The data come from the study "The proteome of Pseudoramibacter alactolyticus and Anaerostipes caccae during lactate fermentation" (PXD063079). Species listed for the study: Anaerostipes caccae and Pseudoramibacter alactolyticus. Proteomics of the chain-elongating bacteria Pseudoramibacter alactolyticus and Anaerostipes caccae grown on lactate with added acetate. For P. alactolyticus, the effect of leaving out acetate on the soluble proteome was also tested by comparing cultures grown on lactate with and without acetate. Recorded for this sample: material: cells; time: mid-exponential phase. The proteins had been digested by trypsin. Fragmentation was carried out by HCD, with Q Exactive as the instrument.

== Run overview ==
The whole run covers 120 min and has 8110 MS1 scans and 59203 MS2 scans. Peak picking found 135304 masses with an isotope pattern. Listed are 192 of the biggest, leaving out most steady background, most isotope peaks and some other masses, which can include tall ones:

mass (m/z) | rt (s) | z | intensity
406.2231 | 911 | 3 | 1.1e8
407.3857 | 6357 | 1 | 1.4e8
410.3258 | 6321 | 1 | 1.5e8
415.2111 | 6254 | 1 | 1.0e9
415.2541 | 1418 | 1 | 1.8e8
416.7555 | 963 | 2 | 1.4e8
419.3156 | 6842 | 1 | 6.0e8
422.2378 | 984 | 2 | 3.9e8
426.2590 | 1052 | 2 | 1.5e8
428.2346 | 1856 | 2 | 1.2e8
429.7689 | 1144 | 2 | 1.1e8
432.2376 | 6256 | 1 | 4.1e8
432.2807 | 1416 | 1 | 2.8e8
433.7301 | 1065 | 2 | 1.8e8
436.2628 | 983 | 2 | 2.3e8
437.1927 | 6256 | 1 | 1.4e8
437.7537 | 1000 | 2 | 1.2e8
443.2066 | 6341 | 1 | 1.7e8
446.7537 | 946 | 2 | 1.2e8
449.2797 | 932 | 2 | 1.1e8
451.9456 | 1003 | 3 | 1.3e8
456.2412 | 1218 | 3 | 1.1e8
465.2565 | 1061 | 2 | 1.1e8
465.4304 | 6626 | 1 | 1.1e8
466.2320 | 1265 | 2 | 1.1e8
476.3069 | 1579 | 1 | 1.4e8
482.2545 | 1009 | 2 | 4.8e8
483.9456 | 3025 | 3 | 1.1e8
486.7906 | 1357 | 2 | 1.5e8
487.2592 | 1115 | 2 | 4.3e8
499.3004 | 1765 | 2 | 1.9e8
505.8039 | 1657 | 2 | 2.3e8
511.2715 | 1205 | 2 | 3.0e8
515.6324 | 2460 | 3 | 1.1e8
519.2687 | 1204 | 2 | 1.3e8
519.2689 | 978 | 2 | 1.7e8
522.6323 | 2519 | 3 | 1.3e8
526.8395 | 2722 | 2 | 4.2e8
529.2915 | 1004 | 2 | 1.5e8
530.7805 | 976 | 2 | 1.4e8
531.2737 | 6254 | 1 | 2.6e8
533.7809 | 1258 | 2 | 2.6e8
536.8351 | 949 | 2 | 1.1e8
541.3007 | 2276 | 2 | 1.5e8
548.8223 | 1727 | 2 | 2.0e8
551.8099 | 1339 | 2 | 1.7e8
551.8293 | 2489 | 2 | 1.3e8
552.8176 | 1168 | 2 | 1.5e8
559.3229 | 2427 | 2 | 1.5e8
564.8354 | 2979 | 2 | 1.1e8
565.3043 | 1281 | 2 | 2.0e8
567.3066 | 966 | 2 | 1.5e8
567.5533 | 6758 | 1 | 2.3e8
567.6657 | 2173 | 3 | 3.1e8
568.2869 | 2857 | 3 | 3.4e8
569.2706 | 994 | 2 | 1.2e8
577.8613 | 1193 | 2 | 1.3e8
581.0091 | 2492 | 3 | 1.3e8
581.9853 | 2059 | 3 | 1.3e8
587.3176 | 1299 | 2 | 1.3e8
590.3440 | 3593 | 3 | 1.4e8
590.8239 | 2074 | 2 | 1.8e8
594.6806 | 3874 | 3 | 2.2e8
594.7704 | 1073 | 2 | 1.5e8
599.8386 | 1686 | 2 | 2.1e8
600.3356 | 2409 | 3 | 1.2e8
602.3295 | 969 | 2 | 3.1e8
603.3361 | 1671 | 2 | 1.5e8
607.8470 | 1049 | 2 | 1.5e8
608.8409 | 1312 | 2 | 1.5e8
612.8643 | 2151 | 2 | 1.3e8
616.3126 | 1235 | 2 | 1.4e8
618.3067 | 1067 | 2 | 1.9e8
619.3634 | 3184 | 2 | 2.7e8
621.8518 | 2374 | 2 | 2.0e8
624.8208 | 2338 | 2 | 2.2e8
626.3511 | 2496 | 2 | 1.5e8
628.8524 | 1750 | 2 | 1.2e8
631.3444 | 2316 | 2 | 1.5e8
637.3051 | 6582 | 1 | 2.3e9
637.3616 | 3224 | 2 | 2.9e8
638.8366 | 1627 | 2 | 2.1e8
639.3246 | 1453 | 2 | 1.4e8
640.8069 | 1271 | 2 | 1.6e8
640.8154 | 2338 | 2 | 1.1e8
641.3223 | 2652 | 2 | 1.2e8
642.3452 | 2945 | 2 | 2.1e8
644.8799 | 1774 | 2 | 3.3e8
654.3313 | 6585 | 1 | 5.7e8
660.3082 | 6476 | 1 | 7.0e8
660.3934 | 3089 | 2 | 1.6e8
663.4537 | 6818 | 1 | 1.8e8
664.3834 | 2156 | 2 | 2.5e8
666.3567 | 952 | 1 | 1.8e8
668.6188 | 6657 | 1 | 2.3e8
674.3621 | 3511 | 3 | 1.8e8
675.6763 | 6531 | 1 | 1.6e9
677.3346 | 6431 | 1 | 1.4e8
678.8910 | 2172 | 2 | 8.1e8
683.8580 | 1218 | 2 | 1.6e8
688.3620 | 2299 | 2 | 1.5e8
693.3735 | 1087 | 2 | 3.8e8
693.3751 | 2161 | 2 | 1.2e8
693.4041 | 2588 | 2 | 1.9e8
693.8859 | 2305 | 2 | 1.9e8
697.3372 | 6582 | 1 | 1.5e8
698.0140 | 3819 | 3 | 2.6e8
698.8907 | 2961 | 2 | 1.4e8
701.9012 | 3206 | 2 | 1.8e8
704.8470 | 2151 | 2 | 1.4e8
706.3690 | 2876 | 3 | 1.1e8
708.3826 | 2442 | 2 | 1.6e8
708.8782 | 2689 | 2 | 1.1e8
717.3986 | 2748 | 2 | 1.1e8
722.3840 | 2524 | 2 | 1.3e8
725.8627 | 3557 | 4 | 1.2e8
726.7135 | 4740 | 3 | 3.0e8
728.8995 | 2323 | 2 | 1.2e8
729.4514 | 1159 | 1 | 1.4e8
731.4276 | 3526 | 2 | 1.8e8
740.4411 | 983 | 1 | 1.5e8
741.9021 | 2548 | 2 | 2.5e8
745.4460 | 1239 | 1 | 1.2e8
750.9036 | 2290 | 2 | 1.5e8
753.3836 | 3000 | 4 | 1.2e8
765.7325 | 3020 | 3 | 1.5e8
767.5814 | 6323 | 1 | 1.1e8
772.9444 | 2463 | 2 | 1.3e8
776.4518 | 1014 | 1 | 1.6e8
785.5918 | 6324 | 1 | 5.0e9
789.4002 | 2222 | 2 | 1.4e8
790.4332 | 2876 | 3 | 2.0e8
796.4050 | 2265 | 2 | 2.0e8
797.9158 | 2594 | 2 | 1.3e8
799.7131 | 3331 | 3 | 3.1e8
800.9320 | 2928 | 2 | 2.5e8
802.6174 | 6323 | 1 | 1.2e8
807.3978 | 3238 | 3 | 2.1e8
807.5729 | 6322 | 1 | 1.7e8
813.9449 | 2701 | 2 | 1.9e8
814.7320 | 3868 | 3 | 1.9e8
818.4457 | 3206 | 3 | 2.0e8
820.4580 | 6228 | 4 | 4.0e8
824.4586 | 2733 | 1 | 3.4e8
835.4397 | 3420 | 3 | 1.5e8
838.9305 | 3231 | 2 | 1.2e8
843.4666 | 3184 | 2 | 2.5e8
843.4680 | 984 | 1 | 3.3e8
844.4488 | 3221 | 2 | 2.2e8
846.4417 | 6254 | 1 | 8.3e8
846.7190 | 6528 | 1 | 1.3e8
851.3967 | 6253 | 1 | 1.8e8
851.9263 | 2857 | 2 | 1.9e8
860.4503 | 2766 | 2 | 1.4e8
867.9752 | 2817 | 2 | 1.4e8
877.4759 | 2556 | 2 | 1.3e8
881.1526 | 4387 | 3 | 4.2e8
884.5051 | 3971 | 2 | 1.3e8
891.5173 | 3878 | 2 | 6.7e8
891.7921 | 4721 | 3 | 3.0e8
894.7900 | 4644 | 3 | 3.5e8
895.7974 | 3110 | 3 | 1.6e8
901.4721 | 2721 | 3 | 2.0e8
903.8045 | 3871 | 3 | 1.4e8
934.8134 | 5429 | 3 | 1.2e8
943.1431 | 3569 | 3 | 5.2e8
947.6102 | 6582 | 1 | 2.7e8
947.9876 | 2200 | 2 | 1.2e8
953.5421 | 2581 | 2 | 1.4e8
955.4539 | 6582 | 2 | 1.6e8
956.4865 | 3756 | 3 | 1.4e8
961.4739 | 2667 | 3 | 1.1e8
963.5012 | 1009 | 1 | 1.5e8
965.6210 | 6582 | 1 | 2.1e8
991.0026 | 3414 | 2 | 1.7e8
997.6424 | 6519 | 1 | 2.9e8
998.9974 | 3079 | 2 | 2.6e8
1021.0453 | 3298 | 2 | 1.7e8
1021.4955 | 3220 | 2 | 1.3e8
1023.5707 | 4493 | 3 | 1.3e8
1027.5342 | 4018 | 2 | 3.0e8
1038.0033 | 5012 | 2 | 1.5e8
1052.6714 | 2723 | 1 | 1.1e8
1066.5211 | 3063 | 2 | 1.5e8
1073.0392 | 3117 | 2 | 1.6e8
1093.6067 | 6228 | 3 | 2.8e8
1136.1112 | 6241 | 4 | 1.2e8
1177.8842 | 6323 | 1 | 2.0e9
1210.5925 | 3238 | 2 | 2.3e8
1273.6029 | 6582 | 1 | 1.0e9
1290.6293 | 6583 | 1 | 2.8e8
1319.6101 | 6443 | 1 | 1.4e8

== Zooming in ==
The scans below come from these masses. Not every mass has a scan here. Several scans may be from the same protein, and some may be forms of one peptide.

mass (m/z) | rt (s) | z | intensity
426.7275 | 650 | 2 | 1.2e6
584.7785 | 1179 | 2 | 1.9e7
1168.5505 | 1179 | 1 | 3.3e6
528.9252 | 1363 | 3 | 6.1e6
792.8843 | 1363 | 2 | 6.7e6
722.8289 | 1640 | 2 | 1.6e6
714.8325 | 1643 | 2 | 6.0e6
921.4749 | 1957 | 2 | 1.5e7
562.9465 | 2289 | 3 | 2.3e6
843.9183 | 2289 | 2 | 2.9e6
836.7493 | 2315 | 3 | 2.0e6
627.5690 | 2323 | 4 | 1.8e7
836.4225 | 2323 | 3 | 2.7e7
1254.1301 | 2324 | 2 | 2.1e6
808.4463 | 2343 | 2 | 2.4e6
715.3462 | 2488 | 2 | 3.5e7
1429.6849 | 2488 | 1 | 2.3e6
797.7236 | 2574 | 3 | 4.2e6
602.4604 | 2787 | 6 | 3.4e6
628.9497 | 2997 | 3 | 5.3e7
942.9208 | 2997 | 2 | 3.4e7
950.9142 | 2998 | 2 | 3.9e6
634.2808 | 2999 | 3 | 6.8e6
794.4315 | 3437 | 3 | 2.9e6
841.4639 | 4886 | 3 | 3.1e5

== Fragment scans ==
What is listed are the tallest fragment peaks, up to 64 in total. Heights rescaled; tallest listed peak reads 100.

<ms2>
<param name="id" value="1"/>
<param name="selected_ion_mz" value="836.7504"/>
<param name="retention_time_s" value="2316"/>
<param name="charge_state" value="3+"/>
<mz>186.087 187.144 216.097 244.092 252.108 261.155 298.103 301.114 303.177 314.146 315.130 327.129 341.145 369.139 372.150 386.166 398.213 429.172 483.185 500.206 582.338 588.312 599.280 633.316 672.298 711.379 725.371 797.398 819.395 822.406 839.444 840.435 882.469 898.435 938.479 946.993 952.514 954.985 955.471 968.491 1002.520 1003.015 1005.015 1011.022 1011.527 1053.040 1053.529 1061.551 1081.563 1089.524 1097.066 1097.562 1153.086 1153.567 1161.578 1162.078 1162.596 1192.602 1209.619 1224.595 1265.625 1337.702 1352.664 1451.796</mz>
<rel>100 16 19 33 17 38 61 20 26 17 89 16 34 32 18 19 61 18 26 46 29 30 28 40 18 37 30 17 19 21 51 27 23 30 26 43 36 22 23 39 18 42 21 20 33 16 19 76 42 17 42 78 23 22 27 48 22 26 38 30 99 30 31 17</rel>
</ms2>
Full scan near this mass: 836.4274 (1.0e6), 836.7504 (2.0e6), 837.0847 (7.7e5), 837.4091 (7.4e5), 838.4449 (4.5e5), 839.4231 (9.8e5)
Peak assignments: 186.087 is b2, 216.097 is internal NE-CO, 244.092 is internal NE, 252.108 is internal HN, 261.155 is y2, 298.103 is b3-NH3, 314.146 is internal NQA, 315.130 is b3, 369.139 is b4-NH3, 372.150 is internal QEN, 386.166 is b4, 398.213 is y3, 500.206 is internal QENQ, 582.338 is y5, 711.379 is y6, 822.406 is y7-NH3, 839.444 is y7, 882.469 is y15++, 938.479 is y16-NH3++, 946.993 is y16++, 952.514 is y8, 1002.520 is y17-NH3++, 1003.015 is y17-NH3++ 13C, 1011.022 is y17++, 1011.527 is y17++ 13C, 1053.040 is y18-NH3++, 1061.551 is y18++, 1081.563 is y9, 1097.066 is y19++, 1097.562 is y19++ 13C, 1153.086 is y20-NH3++, 1161.578 is y20++, 1162.078 is y20++ 13C, 1192.602 is y10-NH3, 1209.619 is y10, 1337.702 is y11
Peptide matches: {"ANEATQENQALKQEIQEALHNK with an M+1 precursor": "high, 85%", "ANEATQ[Deamidated]ENQALKQEIQEALHNK": "very low, 5%"}
From: Putative iron-sulfur cluster-binding protein (HMP0721_2473, E6MKD7)

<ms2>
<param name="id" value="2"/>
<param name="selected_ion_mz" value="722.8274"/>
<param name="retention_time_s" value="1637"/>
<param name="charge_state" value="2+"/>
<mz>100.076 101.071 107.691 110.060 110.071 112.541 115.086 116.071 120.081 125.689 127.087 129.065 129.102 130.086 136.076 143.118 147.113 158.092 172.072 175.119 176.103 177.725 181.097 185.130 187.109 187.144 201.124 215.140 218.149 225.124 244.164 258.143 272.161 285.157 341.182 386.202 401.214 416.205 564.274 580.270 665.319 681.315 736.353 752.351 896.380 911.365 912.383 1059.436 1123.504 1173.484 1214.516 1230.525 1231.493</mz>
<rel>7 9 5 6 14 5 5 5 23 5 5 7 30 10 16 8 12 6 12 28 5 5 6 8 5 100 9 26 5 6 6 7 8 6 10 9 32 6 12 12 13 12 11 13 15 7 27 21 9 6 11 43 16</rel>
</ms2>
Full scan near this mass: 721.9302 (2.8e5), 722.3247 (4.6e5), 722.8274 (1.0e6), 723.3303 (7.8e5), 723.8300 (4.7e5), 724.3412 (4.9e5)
Peak assignments: none made
Peptide matches: unidentified

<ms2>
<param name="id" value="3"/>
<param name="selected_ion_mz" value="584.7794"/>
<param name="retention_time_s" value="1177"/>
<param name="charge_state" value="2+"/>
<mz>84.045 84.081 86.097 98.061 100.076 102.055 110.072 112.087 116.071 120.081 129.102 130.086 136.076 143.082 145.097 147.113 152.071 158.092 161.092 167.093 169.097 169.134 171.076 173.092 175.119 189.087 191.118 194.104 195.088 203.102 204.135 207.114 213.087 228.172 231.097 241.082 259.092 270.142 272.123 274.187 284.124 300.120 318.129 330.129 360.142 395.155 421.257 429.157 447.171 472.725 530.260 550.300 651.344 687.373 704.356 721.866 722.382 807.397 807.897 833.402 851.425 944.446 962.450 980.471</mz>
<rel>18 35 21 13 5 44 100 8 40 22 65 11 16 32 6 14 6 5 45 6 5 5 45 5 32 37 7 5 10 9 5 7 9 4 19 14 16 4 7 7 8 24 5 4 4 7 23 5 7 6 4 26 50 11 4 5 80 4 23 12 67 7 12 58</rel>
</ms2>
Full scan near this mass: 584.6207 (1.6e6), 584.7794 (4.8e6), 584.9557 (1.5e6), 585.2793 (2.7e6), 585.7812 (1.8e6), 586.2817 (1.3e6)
Peak assignments: 84.045 is imm(E-H2O), 102.055 is imm(E), 112.087 is imm(R-NH3), 120.081 is imm(F), 145.097 is internal AT-CO, 158.092 is y1-NH3, 161.092 is a2, 171.076 is b2-H2O, 173.092 is internal AT, 175.119 is y1, 189.087 is b2, 203.102 is internal TE-CO, 213.087 is internal TE-H2O, 231.097 is internal TE, 241.082 is internal EE-H2O, 259.092 is internal EE, 274.187 is y2, 300.120 is b3-H2O, 318.129 is b3, 330.129 is internal EEA, 360.142 is internal TEE, 421.257 is y3, 429.157 is b4-H2O, 447.171 is b4, 550.300 is y4, 651.344 is y5, 722.382 is y6, 851.425 is y7, 962.450 is y8-H2O, 980.471 is y8
Peptide matches: {"STEEATEFVR": "very high, 99%"}
From: Putative iron-sulfur cluster-binding protein (HMP0721_2473, E6MKD7)

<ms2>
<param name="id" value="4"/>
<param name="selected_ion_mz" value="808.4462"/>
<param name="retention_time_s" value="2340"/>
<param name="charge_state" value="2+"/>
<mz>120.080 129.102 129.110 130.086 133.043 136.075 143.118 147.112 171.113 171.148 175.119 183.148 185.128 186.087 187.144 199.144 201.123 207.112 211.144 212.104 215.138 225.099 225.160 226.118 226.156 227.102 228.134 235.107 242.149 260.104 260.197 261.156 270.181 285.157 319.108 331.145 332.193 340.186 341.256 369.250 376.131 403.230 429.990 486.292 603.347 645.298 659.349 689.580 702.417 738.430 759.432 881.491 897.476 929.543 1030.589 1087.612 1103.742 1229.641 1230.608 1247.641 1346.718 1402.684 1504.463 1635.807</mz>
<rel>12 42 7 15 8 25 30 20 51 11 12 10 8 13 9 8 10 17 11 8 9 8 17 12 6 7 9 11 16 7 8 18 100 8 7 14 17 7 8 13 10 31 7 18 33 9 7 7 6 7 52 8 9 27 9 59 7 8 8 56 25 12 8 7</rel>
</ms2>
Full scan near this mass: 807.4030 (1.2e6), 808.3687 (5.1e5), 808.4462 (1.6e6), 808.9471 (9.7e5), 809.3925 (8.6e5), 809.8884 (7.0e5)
Peak assignments: 129.102 is y1-H2O, 130.086 is y1-NH3, 133.043 is imm(C(cam)), 143.118 is a2, 147.112 is y1, 171.113 is b2, 171.148 is internal VV-CO, 185.128 is internal IA, 186.087 is internal AN, 199.144 is internal VV, 201.123 is internal SI, 228.134 is internal GIG, 260.104 is internal VC[Carbamidomethyl], 261.156 is y2, 270.181 is b3, 319.108 is internal C[Carbamidomethyl]GT, 332.193 is y3, 341.256 is a4, 369.250 is b4, 376.131 is internal C[Carbamidomethyl]GTG, 403.230 is y4, 603.347 is y6, 702.417 is y7, 759.432 is y8, 929.543 is y10, 1030.589 is y11, 1087.612 is y12, 1229.641 is y13-H2O, 1230.608 is y13-NH3, 1247.641 is y13, 1346.718 is y14
Peptide matches: {"GIVVC[Carbamidomethyl]GTGIGVSIAANK": "very high, 99%"}
From: Sugar-phosphate isomerase, RpiB/LacA/LacB family (HMP0721_1692, E6MHY7)

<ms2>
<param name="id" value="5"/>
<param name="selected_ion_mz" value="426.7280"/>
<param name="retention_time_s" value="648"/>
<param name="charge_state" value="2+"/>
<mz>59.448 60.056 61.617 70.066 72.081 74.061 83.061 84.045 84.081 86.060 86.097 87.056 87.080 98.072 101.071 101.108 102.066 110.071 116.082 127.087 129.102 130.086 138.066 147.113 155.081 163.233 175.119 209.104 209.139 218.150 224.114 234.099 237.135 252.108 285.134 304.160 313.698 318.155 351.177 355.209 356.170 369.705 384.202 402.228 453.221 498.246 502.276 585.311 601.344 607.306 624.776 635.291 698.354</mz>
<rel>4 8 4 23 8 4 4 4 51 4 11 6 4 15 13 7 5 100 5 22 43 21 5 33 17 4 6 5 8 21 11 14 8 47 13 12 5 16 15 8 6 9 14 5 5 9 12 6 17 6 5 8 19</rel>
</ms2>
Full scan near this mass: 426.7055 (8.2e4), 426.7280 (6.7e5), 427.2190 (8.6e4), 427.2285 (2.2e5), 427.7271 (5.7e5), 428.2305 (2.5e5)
Peak assignments: 72.081 is imm(V), 84.081 is imm(K-NH3), 87.056 is a2, 101.108 is imm(K), 110.071 is imm(H), 129.102 is y1-H2O, 130.086 is y1-NH3, 147.113 is y1, 209.104 is internal HA, 209.139 is internal HV-CO, 218.150 is y2, 224.114 is a3, 234.099 is b3-H2O, 237.135 is internal HV, 252.108 is b3, 285.134 is internal FH, 318.155 is b6++, 351.177 is b4, 355.209 is y3, 356.170 is internal FHA, 369.705 is y6++, 384.202 is internal HVF, 498.246 is b5, 502.276 is y4, 601.344 is y5
Peptide matches: {"GGHVFHAK": "very high, 99%"}
From: Putative iron-sulfur cluster-binding protein (HMP0721_2473, E6MKD7)

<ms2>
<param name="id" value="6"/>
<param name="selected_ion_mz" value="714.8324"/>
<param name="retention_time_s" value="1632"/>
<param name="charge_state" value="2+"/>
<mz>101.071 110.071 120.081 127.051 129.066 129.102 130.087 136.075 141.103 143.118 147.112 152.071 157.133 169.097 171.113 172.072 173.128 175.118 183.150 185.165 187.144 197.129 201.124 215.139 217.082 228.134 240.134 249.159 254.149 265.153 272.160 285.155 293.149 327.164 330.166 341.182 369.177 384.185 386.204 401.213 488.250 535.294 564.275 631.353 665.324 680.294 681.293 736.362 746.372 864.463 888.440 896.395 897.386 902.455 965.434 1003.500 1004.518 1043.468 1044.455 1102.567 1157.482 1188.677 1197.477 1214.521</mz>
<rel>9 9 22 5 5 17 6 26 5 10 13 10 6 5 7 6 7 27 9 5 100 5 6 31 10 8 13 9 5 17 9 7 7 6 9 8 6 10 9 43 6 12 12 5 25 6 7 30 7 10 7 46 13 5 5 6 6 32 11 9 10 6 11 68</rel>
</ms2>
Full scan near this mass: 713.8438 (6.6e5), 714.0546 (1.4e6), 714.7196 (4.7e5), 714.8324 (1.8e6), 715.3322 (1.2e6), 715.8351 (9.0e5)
Peak assignments: 120.081 is imm(F), 136.075 is imm(Y), 143.118 is internal LG-CO, 171.113 is internal LG, 172.072 is internal GN, 175.118 is y1, 187.144 is a2, 197.129 is b2-H2O, 215.139 is b2, 254.149 is b3-H2O, 272.160 is b3, 285.155 is internal LGN, 369.177 is b4-NH3, 384.185 is y3-NH3, 386.204 is b4, 401.213 is y3, 564.275 is y4, 665.324 is y5, 736.362 is y6, 896.395 is y7, 1043.468 is y8, 1214.521 is y10
Peptide matches: {"TLGNFC[Carbamidomethyl]ATYPER": "very high, 99%"}
From: Putative iron-sulfur cluster-binding protein (HMP0721_2473, E6MKD7)

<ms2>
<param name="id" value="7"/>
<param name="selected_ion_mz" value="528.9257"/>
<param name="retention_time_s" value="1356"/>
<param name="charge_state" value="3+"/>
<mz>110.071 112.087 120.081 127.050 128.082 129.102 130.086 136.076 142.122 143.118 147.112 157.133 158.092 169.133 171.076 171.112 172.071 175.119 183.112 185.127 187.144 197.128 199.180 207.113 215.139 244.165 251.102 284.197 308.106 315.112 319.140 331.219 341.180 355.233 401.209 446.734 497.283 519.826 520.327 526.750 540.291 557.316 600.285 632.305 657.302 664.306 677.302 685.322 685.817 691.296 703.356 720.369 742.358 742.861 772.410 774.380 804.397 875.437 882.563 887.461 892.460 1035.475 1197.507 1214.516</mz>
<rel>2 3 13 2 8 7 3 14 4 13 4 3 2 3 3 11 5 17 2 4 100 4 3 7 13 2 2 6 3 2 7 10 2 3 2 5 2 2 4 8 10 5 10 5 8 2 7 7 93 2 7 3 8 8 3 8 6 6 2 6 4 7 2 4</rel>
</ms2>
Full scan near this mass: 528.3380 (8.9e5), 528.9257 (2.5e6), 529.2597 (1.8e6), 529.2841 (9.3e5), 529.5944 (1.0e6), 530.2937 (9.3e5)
Against scan 6, this peptide measures about 156.11 Da heavier. Recurring here: that scan's b2 and y1. Shifted by that mass: that scan's y3 to 557.316 (y4 here), y4 to 720.369 (y5 here), y6 to 892.460 (y7 here).
Peak assignments: 112.087 is imm(R-NH3), 120.081 is imm(F), 136.076 is imm(Y), 143.118 is internal LG-CO, 158.092 is y1-NH3, 171.112 is internal LG, 172.071 is internal GN, 175.119 is y1, 187.144 is a2, 197.128 is b2-H2O, 215.139 is b2, 244.165 is a3, 308.106 is internal FC[Carbamidomethyl], 319.140 is internal GNF, 331.219 is y2, 446.734 is y7++, 526.750 is y8++, 540.291 is y4-NH3, 557.316 is y4, 600.285 is y9++, 657.302 is y10++, 677.302 is y11-NH3++, 685.817 is y11++, 703.356 is y5-NH3, 720.369 is y5, 742.358 is y12++, 742.861 is y12++ 13C, 804.397 is y6-NH3, 875.437 is y7-NH3, 892.460 is y7, 1035.475 is y8-NH3
Peptide matches: {"TLGNFC[Carbamidomethyl]ATYPERR": "very high, 99%"}
From: Putative iron-sulfur cluster-binding protein (HMP0721_2473, E6MKD7)

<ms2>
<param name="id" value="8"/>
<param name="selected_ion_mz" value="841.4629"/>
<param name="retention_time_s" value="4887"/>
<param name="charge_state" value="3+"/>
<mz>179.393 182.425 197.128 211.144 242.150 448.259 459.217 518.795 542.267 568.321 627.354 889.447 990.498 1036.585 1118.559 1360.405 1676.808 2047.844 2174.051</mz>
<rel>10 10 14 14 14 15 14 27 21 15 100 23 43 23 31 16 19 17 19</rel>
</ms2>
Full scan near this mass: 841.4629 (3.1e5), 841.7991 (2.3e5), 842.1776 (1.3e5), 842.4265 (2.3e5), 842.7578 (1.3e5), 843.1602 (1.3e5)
Peak assignments: 242.150 is b2, 627.354 is y7, 889.447 is y9, 990.498 is y10, 1036.585 is b12, 1118.559 is y11
Peptide matches: {"QLGVSPAAVAAALAAIQTFDPAGVGAR": "low, 60%"}
From: RNA polymerase sigma-54 factor (rpoN, E6MIH3), if the peptide is right

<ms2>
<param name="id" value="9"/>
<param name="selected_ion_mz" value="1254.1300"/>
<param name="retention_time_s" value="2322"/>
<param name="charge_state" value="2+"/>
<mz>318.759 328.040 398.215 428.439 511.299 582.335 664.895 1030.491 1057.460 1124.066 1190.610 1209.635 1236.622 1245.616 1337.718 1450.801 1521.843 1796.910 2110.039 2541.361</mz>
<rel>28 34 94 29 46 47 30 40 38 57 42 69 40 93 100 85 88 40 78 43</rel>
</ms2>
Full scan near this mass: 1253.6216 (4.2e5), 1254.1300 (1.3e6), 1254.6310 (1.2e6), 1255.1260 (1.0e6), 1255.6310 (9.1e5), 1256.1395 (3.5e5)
Peak assignments: 398.215 is y3, 511.299 is y4, 582.335 is y5, 1057.460 is b10, 1124.066 is b20++, 1209.635 is y10, 1245.616 is prec-NH3++, 1337.718 is y11, 1450.801 is y12, 1521.843 is y13, 1796.910 is b16, 2110.039 is b19
Peptide matches: {"ANEATQENQALKQEIQEALHNK": "high, 90%"}
From: Putative iron-sulfur cluster-binding protein (HMP0721_2473, E6MKD7)

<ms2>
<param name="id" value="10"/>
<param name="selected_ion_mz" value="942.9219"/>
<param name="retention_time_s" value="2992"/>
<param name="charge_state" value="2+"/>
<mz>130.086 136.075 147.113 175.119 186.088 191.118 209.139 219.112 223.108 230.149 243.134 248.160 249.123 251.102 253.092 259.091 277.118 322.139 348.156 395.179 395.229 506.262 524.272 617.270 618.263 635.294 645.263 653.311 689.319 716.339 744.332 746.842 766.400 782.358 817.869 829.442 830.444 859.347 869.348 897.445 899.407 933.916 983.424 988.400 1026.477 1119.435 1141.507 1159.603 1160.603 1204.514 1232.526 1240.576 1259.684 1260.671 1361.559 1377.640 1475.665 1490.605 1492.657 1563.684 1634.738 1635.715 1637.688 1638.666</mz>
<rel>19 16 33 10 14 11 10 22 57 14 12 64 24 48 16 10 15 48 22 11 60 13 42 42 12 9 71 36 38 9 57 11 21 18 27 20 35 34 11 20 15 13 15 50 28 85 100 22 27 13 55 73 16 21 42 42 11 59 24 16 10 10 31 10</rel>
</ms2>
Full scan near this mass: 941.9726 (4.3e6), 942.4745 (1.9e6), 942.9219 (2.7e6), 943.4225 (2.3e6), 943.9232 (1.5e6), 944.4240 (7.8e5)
Peak assignments: 130.086 is y1-NH3, 136.075 is imm(Y), 147.113 is y1, 223.108 is a2, 230.149 is y2-H2O, 243.134 is internal IE, 248.160 is y2, 249.123 is internal FT, 251.102 is b2, 253.092 is internal DH, 259.091 is internal EE, 277.118 is internal EF, 322.139 is b3, 395.229 is y3, 506.262 is y4-H2O, 524.272 is y4, 617.270 is a6, 635.294 is y5-H2O, 645.263 is b6, 653.311 is y5, 689.319 is y11++, 716.339 is a7, 744.332 is b7, 746.842 is y12++, 766.400 is y6, 782.358 is y13++, 817.869 is y14++, 859.347 is b8, 897.445 is y7, 899.407 is y15++, 933.916 is prec-H2O++, 988.400 is b9, 1026.477 is y8, 1119.435 is b10, 1141.507 is y9, 1232.526 is b11, 1240.576 is y10, 1361.559 is b12, 1377.640 is y11, 1490.605 is b13, 1492.657 is y12, 1563.684 is y13, 1634.738 is y14, 1637.688 is b14
Peptide matches: {"SYAADHVDEMIEEFTK": "very high, 99%"}
From: Putative iron-sulfur cluster-binding protein (HMP0721_2473, E6MKD7)

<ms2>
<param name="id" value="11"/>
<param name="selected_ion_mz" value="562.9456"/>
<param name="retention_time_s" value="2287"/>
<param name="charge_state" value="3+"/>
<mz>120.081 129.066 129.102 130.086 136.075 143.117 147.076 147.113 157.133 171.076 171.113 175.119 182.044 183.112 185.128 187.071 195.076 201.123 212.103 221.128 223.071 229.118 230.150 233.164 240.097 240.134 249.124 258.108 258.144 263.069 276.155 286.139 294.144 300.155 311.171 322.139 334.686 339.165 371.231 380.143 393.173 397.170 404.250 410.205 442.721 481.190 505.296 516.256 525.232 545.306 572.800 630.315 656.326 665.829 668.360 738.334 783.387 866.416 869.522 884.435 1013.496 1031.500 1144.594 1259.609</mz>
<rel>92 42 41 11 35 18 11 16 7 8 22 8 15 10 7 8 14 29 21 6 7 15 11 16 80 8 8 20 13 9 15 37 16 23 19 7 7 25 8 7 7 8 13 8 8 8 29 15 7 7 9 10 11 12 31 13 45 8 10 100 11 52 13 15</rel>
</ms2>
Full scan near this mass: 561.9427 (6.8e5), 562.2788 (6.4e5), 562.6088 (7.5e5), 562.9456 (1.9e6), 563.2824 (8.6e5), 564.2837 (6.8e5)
Peak assignments: 120.081 is imm(F), 129.102 is y1-H2O, 130.086 is y1-NH3, 136.075 is imm(Y), 143.117 is internal VA-CO, 147.113 is y1, 171.113 is internal VA, 187.071 is internal AD, 201.123 is internal DL-CO, 221.128 is internal FT-CO, 229.118 is internal DL, 230.150 is internal TK, 240.097 is b2-H2O, 249.124 is internal FT, 258.108 is b2, 258.144 is y2-H2O, 276.155 is y2, 286.139 is internal VAD, 300.155 is internal ADL, 334.686 is y5++, 339.165 is b3-H2O, 380.143 is internal TDY, 404.250 is y3, 410.205 is b4-H2O, 442.721 is y7++, 481.190 is internal TDYT, 505.296 is y4, 516.256 is y8++, 525.232 is b5-H2O, 572.800 is y9++, 630.315 is y10++, 656.326 is b6, 665.829 is y11++, 668.360 is y5, 783.387 is y6, 866.416 is y7-H2O, 884.435 is y7, 1013.496 is y8-H2O, 1031.500 is y8, 1144.594 is y9, 1259.609 is y10
Peptide matches: {"EQVADLFTDYTKEK": "very high, 99%"}
From: Putative iron-sulfur cluster-binding protein (HMP0721_2473, E6MKD7)

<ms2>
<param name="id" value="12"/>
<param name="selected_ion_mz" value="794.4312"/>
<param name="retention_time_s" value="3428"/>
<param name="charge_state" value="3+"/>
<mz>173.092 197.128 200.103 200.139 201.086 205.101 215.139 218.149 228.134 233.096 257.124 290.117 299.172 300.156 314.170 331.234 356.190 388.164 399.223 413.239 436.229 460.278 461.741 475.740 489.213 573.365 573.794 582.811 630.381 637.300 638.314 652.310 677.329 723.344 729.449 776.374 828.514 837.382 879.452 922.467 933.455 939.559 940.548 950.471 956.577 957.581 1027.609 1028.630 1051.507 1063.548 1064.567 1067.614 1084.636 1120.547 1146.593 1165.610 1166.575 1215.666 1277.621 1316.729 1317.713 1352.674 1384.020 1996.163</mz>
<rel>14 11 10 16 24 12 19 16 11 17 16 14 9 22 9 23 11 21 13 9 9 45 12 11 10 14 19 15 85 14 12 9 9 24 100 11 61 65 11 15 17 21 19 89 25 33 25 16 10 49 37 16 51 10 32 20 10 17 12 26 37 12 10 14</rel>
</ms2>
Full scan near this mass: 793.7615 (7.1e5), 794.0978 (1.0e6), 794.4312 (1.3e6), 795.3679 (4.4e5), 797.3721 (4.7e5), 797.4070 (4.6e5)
Peak assignments: 173.092 is a2, 197.128 is internal IT-H2O, 200.103 is internal AQ, 200.139 is y2-H2O, 201.086 is b2, 205.101 is internal TM-CO, 215.139 is internal IT, 218.149 is y2, 228.134 is internal NI, 233.096 is internal TM, 257.124 is internal GAQ, 290.117 is internal TMG, 299.172 is internal ANI, 300.156 is internal GIE, 314.170 is b3, 331.234 is y3, 356.190 is internal GAQV, 388.164 is internal MGAQ, 399.223 is internal VGIE, 413.239 is internal GIEL, 436.229 is internal HANI, 460.278 is y4, 475.740 is b9++, 573.365 is y5, 573.794 is b11-H2O++, 582.811 is b11++, 630.381 is y6, 652.310 is b6, 723.344 is b7, 729.449 is y7, 776.374 is b15++, 828.514 is y8, 837.382 is b8, 922.467 is a9, 933.455 is b9-NH3, 939.559 is y9-NH3, 950.471 is b9, 956.577 is y9, 957.581 is y9 13C, 1027.609 is y10, 1063.548 is b10, 1067.614 is y11-NH3, 1084.636 is y11, 1146.593 is b11-H2O, 1215.666 is y12, 1277.621 is b12-H2O, 1316.729 is y13, 1352.674 is b13
Peptide matches: {"AELSNHANIITMGAQVVGIELAK with an M+2 precursor": "very high, 99%"}
From: Sugar-phosphate isomerase, RpiB/LacA/LacB family (HMP0721_1692, E6MHY7)

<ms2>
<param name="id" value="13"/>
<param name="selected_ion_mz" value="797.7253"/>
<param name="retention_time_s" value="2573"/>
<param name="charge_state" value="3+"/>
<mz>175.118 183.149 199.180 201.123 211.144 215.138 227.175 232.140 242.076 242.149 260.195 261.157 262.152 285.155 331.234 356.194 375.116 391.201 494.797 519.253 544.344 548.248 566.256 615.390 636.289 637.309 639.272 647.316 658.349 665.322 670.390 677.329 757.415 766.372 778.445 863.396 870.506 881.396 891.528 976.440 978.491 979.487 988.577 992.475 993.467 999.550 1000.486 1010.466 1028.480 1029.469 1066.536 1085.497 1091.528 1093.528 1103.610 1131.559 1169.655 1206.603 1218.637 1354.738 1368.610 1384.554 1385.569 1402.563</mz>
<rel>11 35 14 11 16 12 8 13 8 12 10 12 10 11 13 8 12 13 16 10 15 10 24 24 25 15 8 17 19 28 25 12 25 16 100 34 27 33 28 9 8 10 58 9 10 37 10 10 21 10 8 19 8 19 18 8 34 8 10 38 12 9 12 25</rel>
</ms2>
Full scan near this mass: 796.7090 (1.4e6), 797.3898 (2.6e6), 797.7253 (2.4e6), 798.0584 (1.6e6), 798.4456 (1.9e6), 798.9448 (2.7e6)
Peak assignments: 183.149 is internal PI-CO, 201.123 is internal VT, 211.144 is internal PI, 215.138 is a2, 260.195 is y2, 285.155 is internal ANV, 331.234 is y3, 356.194 is internal ANVA, 375.116 is internal GSDD, 494.797 is y9++, 544.344 is y5, 548.248 is b5-H2O, 566.256 is b5, 615.390 is y6, 647.316 is b6-H2O, 665.322 is b6, 766.372 is b7, 778.445 is y7, 863.396 is b8-H2O, 881.396 is b8, 891.528 is y8, 988.577 is y9, 1010.466 is b9-H2O, 1028.480 is b9, 1085.497 is b10, 1103.610 is y10, 1218.637 is y11, 1384.554 is b13-H2O, 1385.569 is b13-H2O 13C, 1402.563 is b13
Peptide matches: {"ELGHEVTDFGSDDPIYANVAIK with an M+1 precursor": "very high, 99%"}
From: Sugar-phosphate isomerase, RpiB/LacA/LacB family (HMP0721_1692, E6MHY7)

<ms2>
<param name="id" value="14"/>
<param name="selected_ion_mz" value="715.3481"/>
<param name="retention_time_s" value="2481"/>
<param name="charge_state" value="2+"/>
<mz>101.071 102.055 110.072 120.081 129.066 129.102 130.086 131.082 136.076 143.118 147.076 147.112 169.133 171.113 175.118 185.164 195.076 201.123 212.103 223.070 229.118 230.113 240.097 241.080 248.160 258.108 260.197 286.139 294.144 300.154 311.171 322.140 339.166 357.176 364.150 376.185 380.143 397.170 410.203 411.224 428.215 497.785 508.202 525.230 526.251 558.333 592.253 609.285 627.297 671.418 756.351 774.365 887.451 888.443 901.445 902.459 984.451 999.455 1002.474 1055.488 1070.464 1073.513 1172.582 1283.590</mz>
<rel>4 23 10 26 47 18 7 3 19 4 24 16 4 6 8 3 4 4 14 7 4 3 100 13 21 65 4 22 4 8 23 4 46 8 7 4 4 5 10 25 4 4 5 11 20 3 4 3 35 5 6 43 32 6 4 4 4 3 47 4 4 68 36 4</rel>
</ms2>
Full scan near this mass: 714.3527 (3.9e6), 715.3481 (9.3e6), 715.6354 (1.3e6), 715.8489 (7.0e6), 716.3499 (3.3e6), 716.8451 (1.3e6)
Relative to scan 11, the neutral mass is about 257.13 Da lighter. Recurring here: that scan's b2 and y1. Moved by the same mass: scan 11's y4 to 248.160 (y2 here), y5 to 411.224 (y3 here), y6 to 526.251 (y4 here), y7 to 627.297 (y5 here), y8 to 774.365 (y6 here).
Peak assignments: 101.071 is imm(Q), 102.055 is a1, 120.081 is imm(F), 129.102 is y1-H2O, 130.086 is y1-NH3, 136.076 is imm(Y), 143.118 is internal VA-CO, 147.112 is y1, 171.113 is internal VA, 201.123 is internal DL-CO, 229.118 is internal DL, 230.113 is a2, 240.097 is b2-H2O, 241.080 is b2-NH3, 248.160 is y2, 258.108 is b2, 286.139 is internal VAD, 300.154 is internal ADL, 339.166 is b3-H2O, 357.176 is b3, 364.150 is internal FTD, 376.185 is internal DLF, 380.143 is internal TDY, 410.203 is b4-H2O, 411.224 is y3, 428.215 is b4, 525.230 is b5-H2O, 526.251 is y4, 609.285 is y5-H2O, 627.297 is y5, 756.351 is y6-H2O, 774.365 is y6, 887.451 is y7, 1002.474 is y8, 1073.513 is y9, 1172.582 is y10
Peptide matches: {"EQVADLFTDYTK": "very high, 99%"}
From: Putative iron-sulfur cluster-binding protein (HMP0721_2473, E6MKD7)

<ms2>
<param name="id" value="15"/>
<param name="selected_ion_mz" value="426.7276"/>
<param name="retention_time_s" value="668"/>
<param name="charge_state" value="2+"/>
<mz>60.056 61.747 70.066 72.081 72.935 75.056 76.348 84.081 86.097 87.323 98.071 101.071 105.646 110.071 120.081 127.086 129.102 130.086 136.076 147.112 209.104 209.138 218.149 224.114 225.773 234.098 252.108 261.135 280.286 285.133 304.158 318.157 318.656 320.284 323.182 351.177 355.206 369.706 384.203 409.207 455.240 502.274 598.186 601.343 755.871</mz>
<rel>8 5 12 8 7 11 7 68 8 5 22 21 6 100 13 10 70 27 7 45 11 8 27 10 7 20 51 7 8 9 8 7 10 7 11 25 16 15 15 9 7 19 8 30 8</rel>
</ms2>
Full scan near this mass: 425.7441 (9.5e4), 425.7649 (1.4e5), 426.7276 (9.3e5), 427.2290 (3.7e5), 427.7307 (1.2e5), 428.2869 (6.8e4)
The same precursor as scan 5 and at about the same time. Recurring here: that scan's b4, b6++, y1, y2, y3, y4, y5 and y6++.
Peak assignments: 72.081 is imm(V), 84.081 is imm(K-NH3), 110.071 is imm(H), 120.081 is imm(F), 129.102 is y1-H2O, 130.086 is y1-NH3, 147.112 is y1, 209.104 is internal HA, 218.149 is y2, 224.114 is a3, 234.098 is b3-H2O, 252.108 is b3, 285.133 is internal FH, 318.157 is b6++, 323.182 is a4, 351.177 is b4, 355.206 is y3, 369.706 is y6++, 384.203 is internal HVF, 455.240 is internal VFHA, 502.274 is y4, 601.343 is y5
Peptide matches: {"GGHVFHAK": "very high, 99%"}
From: Putative iron-sulfur cluster-binding protein (HMP0721_2473, E6MKD7)

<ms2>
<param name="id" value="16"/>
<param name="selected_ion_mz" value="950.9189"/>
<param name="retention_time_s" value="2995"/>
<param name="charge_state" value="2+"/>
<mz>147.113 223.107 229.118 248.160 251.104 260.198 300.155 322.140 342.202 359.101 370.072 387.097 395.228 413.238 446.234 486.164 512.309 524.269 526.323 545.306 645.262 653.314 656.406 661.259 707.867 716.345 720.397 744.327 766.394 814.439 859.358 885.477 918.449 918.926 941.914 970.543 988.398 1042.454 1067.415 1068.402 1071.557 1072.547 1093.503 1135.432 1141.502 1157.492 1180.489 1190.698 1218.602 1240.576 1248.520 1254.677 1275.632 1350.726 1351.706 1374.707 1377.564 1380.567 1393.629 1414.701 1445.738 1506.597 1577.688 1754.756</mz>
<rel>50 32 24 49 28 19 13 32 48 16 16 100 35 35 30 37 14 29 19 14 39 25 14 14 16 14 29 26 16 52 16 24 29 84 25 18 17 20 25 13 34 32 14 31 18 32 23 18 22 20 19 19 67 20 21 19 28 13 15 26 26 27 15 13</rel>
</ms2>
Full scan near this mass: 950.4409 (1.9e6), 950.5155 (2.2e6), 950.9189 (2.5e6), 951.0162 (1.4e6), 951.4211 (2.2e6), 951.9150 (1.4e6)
Relative to scan 10, this peptide measures about 15.99 Da heavier. The peaks in common include scan 10's b8, b9, y1, y2, y3, y4, y5 and y6. Shifted by that mass: that scan's b10 to 1135.432, b11 to 1248.520, b12 to 1377.564, b13 to 1506.597, y9 to 1157.492.
Peak assignments: 147.113 is y1, 223.107 is a2, 248.160 is y2, 251.104 is b2, 322.140 is b3, 395.228 is y3, 524.269 is y4, 645.262 is b6, 653.314 is y5, 744.327 is b7, 766.394 is y6, 859.358 is b8, 941.914 is prec-H2O++, 988.398 is b9, 1093.503 is y9-CH4SO, 1135.432 is b10, 1157.492 is y9, 1248.520 is b11, 1377.564 is b12, 1393.629 is y11, 1506.597 is b13
Peptide matches: {"SYAADHVDEM[Oxidation]IEEFTK": "very high, 99%"}
From: Putative iron-sulfur cluster-binding protein (HMP0721_2473, E6MKD7)

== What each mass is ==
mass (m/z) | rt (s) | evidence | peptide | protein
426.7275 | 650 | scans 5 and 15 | GGHVFHAK | Putative iron-sulfur cluster-binding protein (E6MKD7)
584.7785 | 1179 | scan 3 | STEEATEFVR | Putative iron-sulfur cluster-binding protein (E6MKD7)
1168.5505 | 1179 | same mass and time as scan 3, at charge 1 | STEEATEFVR | Putative iron-sulfur cluster-binding protein (E6MKD7)
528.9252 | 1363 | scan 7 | TLGNFC[Carbamidomethyl]ATYPERR | Putative iron-sulfur cluster-binding protein (E6MKD7)
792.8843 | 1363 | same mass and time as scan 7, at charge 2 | TLGNFC[Carbamidomethyl]ATYPERR | Putative iron-sulfur cluster-binding protein (E6MKD7)
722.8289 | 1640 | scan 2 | unlabelled | -
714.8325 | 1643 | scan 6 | TLGNFC[Carbamidomethyl]ATYPER | Putative iron-sulfur cluster-binding protein (E6MKD7)
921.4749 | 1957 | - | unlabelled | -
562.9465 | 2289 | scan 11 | EQVADLFTDYTKEK | Putative iron-sulfur cluster-binding protein (E6MKD7)
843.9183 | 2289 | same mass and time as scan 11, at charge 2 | EQVADLFTDYTKEK | Putative iron-sulfur cluster-binding protein (E6MKD7)
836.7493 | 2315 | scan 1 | ANEATQENQALKQEIQEALHNK with an M+1 precursor | Putative iron-sulfur cluster-binding protein (E6MKD7)
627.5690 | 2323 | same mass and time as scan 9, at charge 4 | ANEATQENQALKQEIQEALHNK | Putative iron-sulfur cluster-binding protein (E6MKD7)
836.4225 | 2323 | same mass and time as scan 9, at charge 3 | ANEATQENQALKQEIQEALHNK | Putative iron-sulfur cluster-binding protein (E6MKD7)
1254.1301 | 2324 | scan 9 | ANEATQENQALKQEIQEALHNK | Putative iron-sulfur cluster-binding protein (E6MKD7)
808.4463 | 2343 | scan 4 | GIVVC[Carbamidomethyl]GTGIGVSIAANK | Sugar-phosphate isomerase, RpiB/LacA/LacB family (E6MHY7)
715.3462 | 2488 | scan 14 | EQVADLFTDYTK | Putative iron-sulfur cluster-binding protein (E6MKD7)
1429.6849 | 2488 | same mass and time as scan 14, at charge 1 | EQVADLFTDYTK | Putative iron-sulfur cluster-binding protein (E6MKD7)
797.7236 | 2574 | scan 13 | ELGHEVTDFGSDDPIYANVAIK with an M+1 precursor | Sugar-phosphate isomerase, RpiB/LacA/LacB family (E6MHY7)
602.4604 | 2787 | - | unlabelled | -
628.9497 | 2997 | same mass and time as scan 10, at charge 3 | SYAADHVDEMIEEFTK | Putative iron-sulfur cluster-binding protein (E6MKD7)
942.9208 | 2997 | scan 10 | SYAADHVDEMIEEFTK | Putative iron-sulfur cluster-binding protein (E6MKD7)
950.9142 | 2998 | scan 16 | SYAADHVDEM[Oxidation]IEEFTK | Putative iron-sulfur cluster-binding protein (E6MKD7)
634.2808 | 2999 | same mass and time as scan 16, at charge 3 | SYAADHVDEM[Oxidation]IEEFTK | Putative iron-sulfur cluster-binding protein (E6MKD7)
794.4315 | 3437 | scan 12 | AELSNHANIITMGAQVVGIELAK with an M+2 precursor | Sugar-phosphate isomerase, RpiB/LacA/LacB family (E6MHY7)
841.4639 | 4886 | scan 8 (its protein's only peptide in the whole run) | QLGVSPAAVAAALAAIQTFDPAGVGAR (uncertain) | rpoN, if the peptide is right (rests on one peptide)

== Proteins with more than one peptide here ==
- Scans 1, 3, 5, 6, 7, 9, 10, 11, 14, 15 and 16: 8 peptides of Putative iron-sulfur cluster-binding protein (HMP0721_2473, E6MKD7). These scans cover residues 2-23, 28-40, 61-76, 82-99 and 164-177 of its 724 residues.
- Scans 4, 12 and 13: 3 peptides of Sugar-phosphate isomerase, RpiB/LacA/LacB family (HMP0721_1692, E6MHY7). These scans cover residues 24-45, 58-74 and 92-114 of its 146 residues.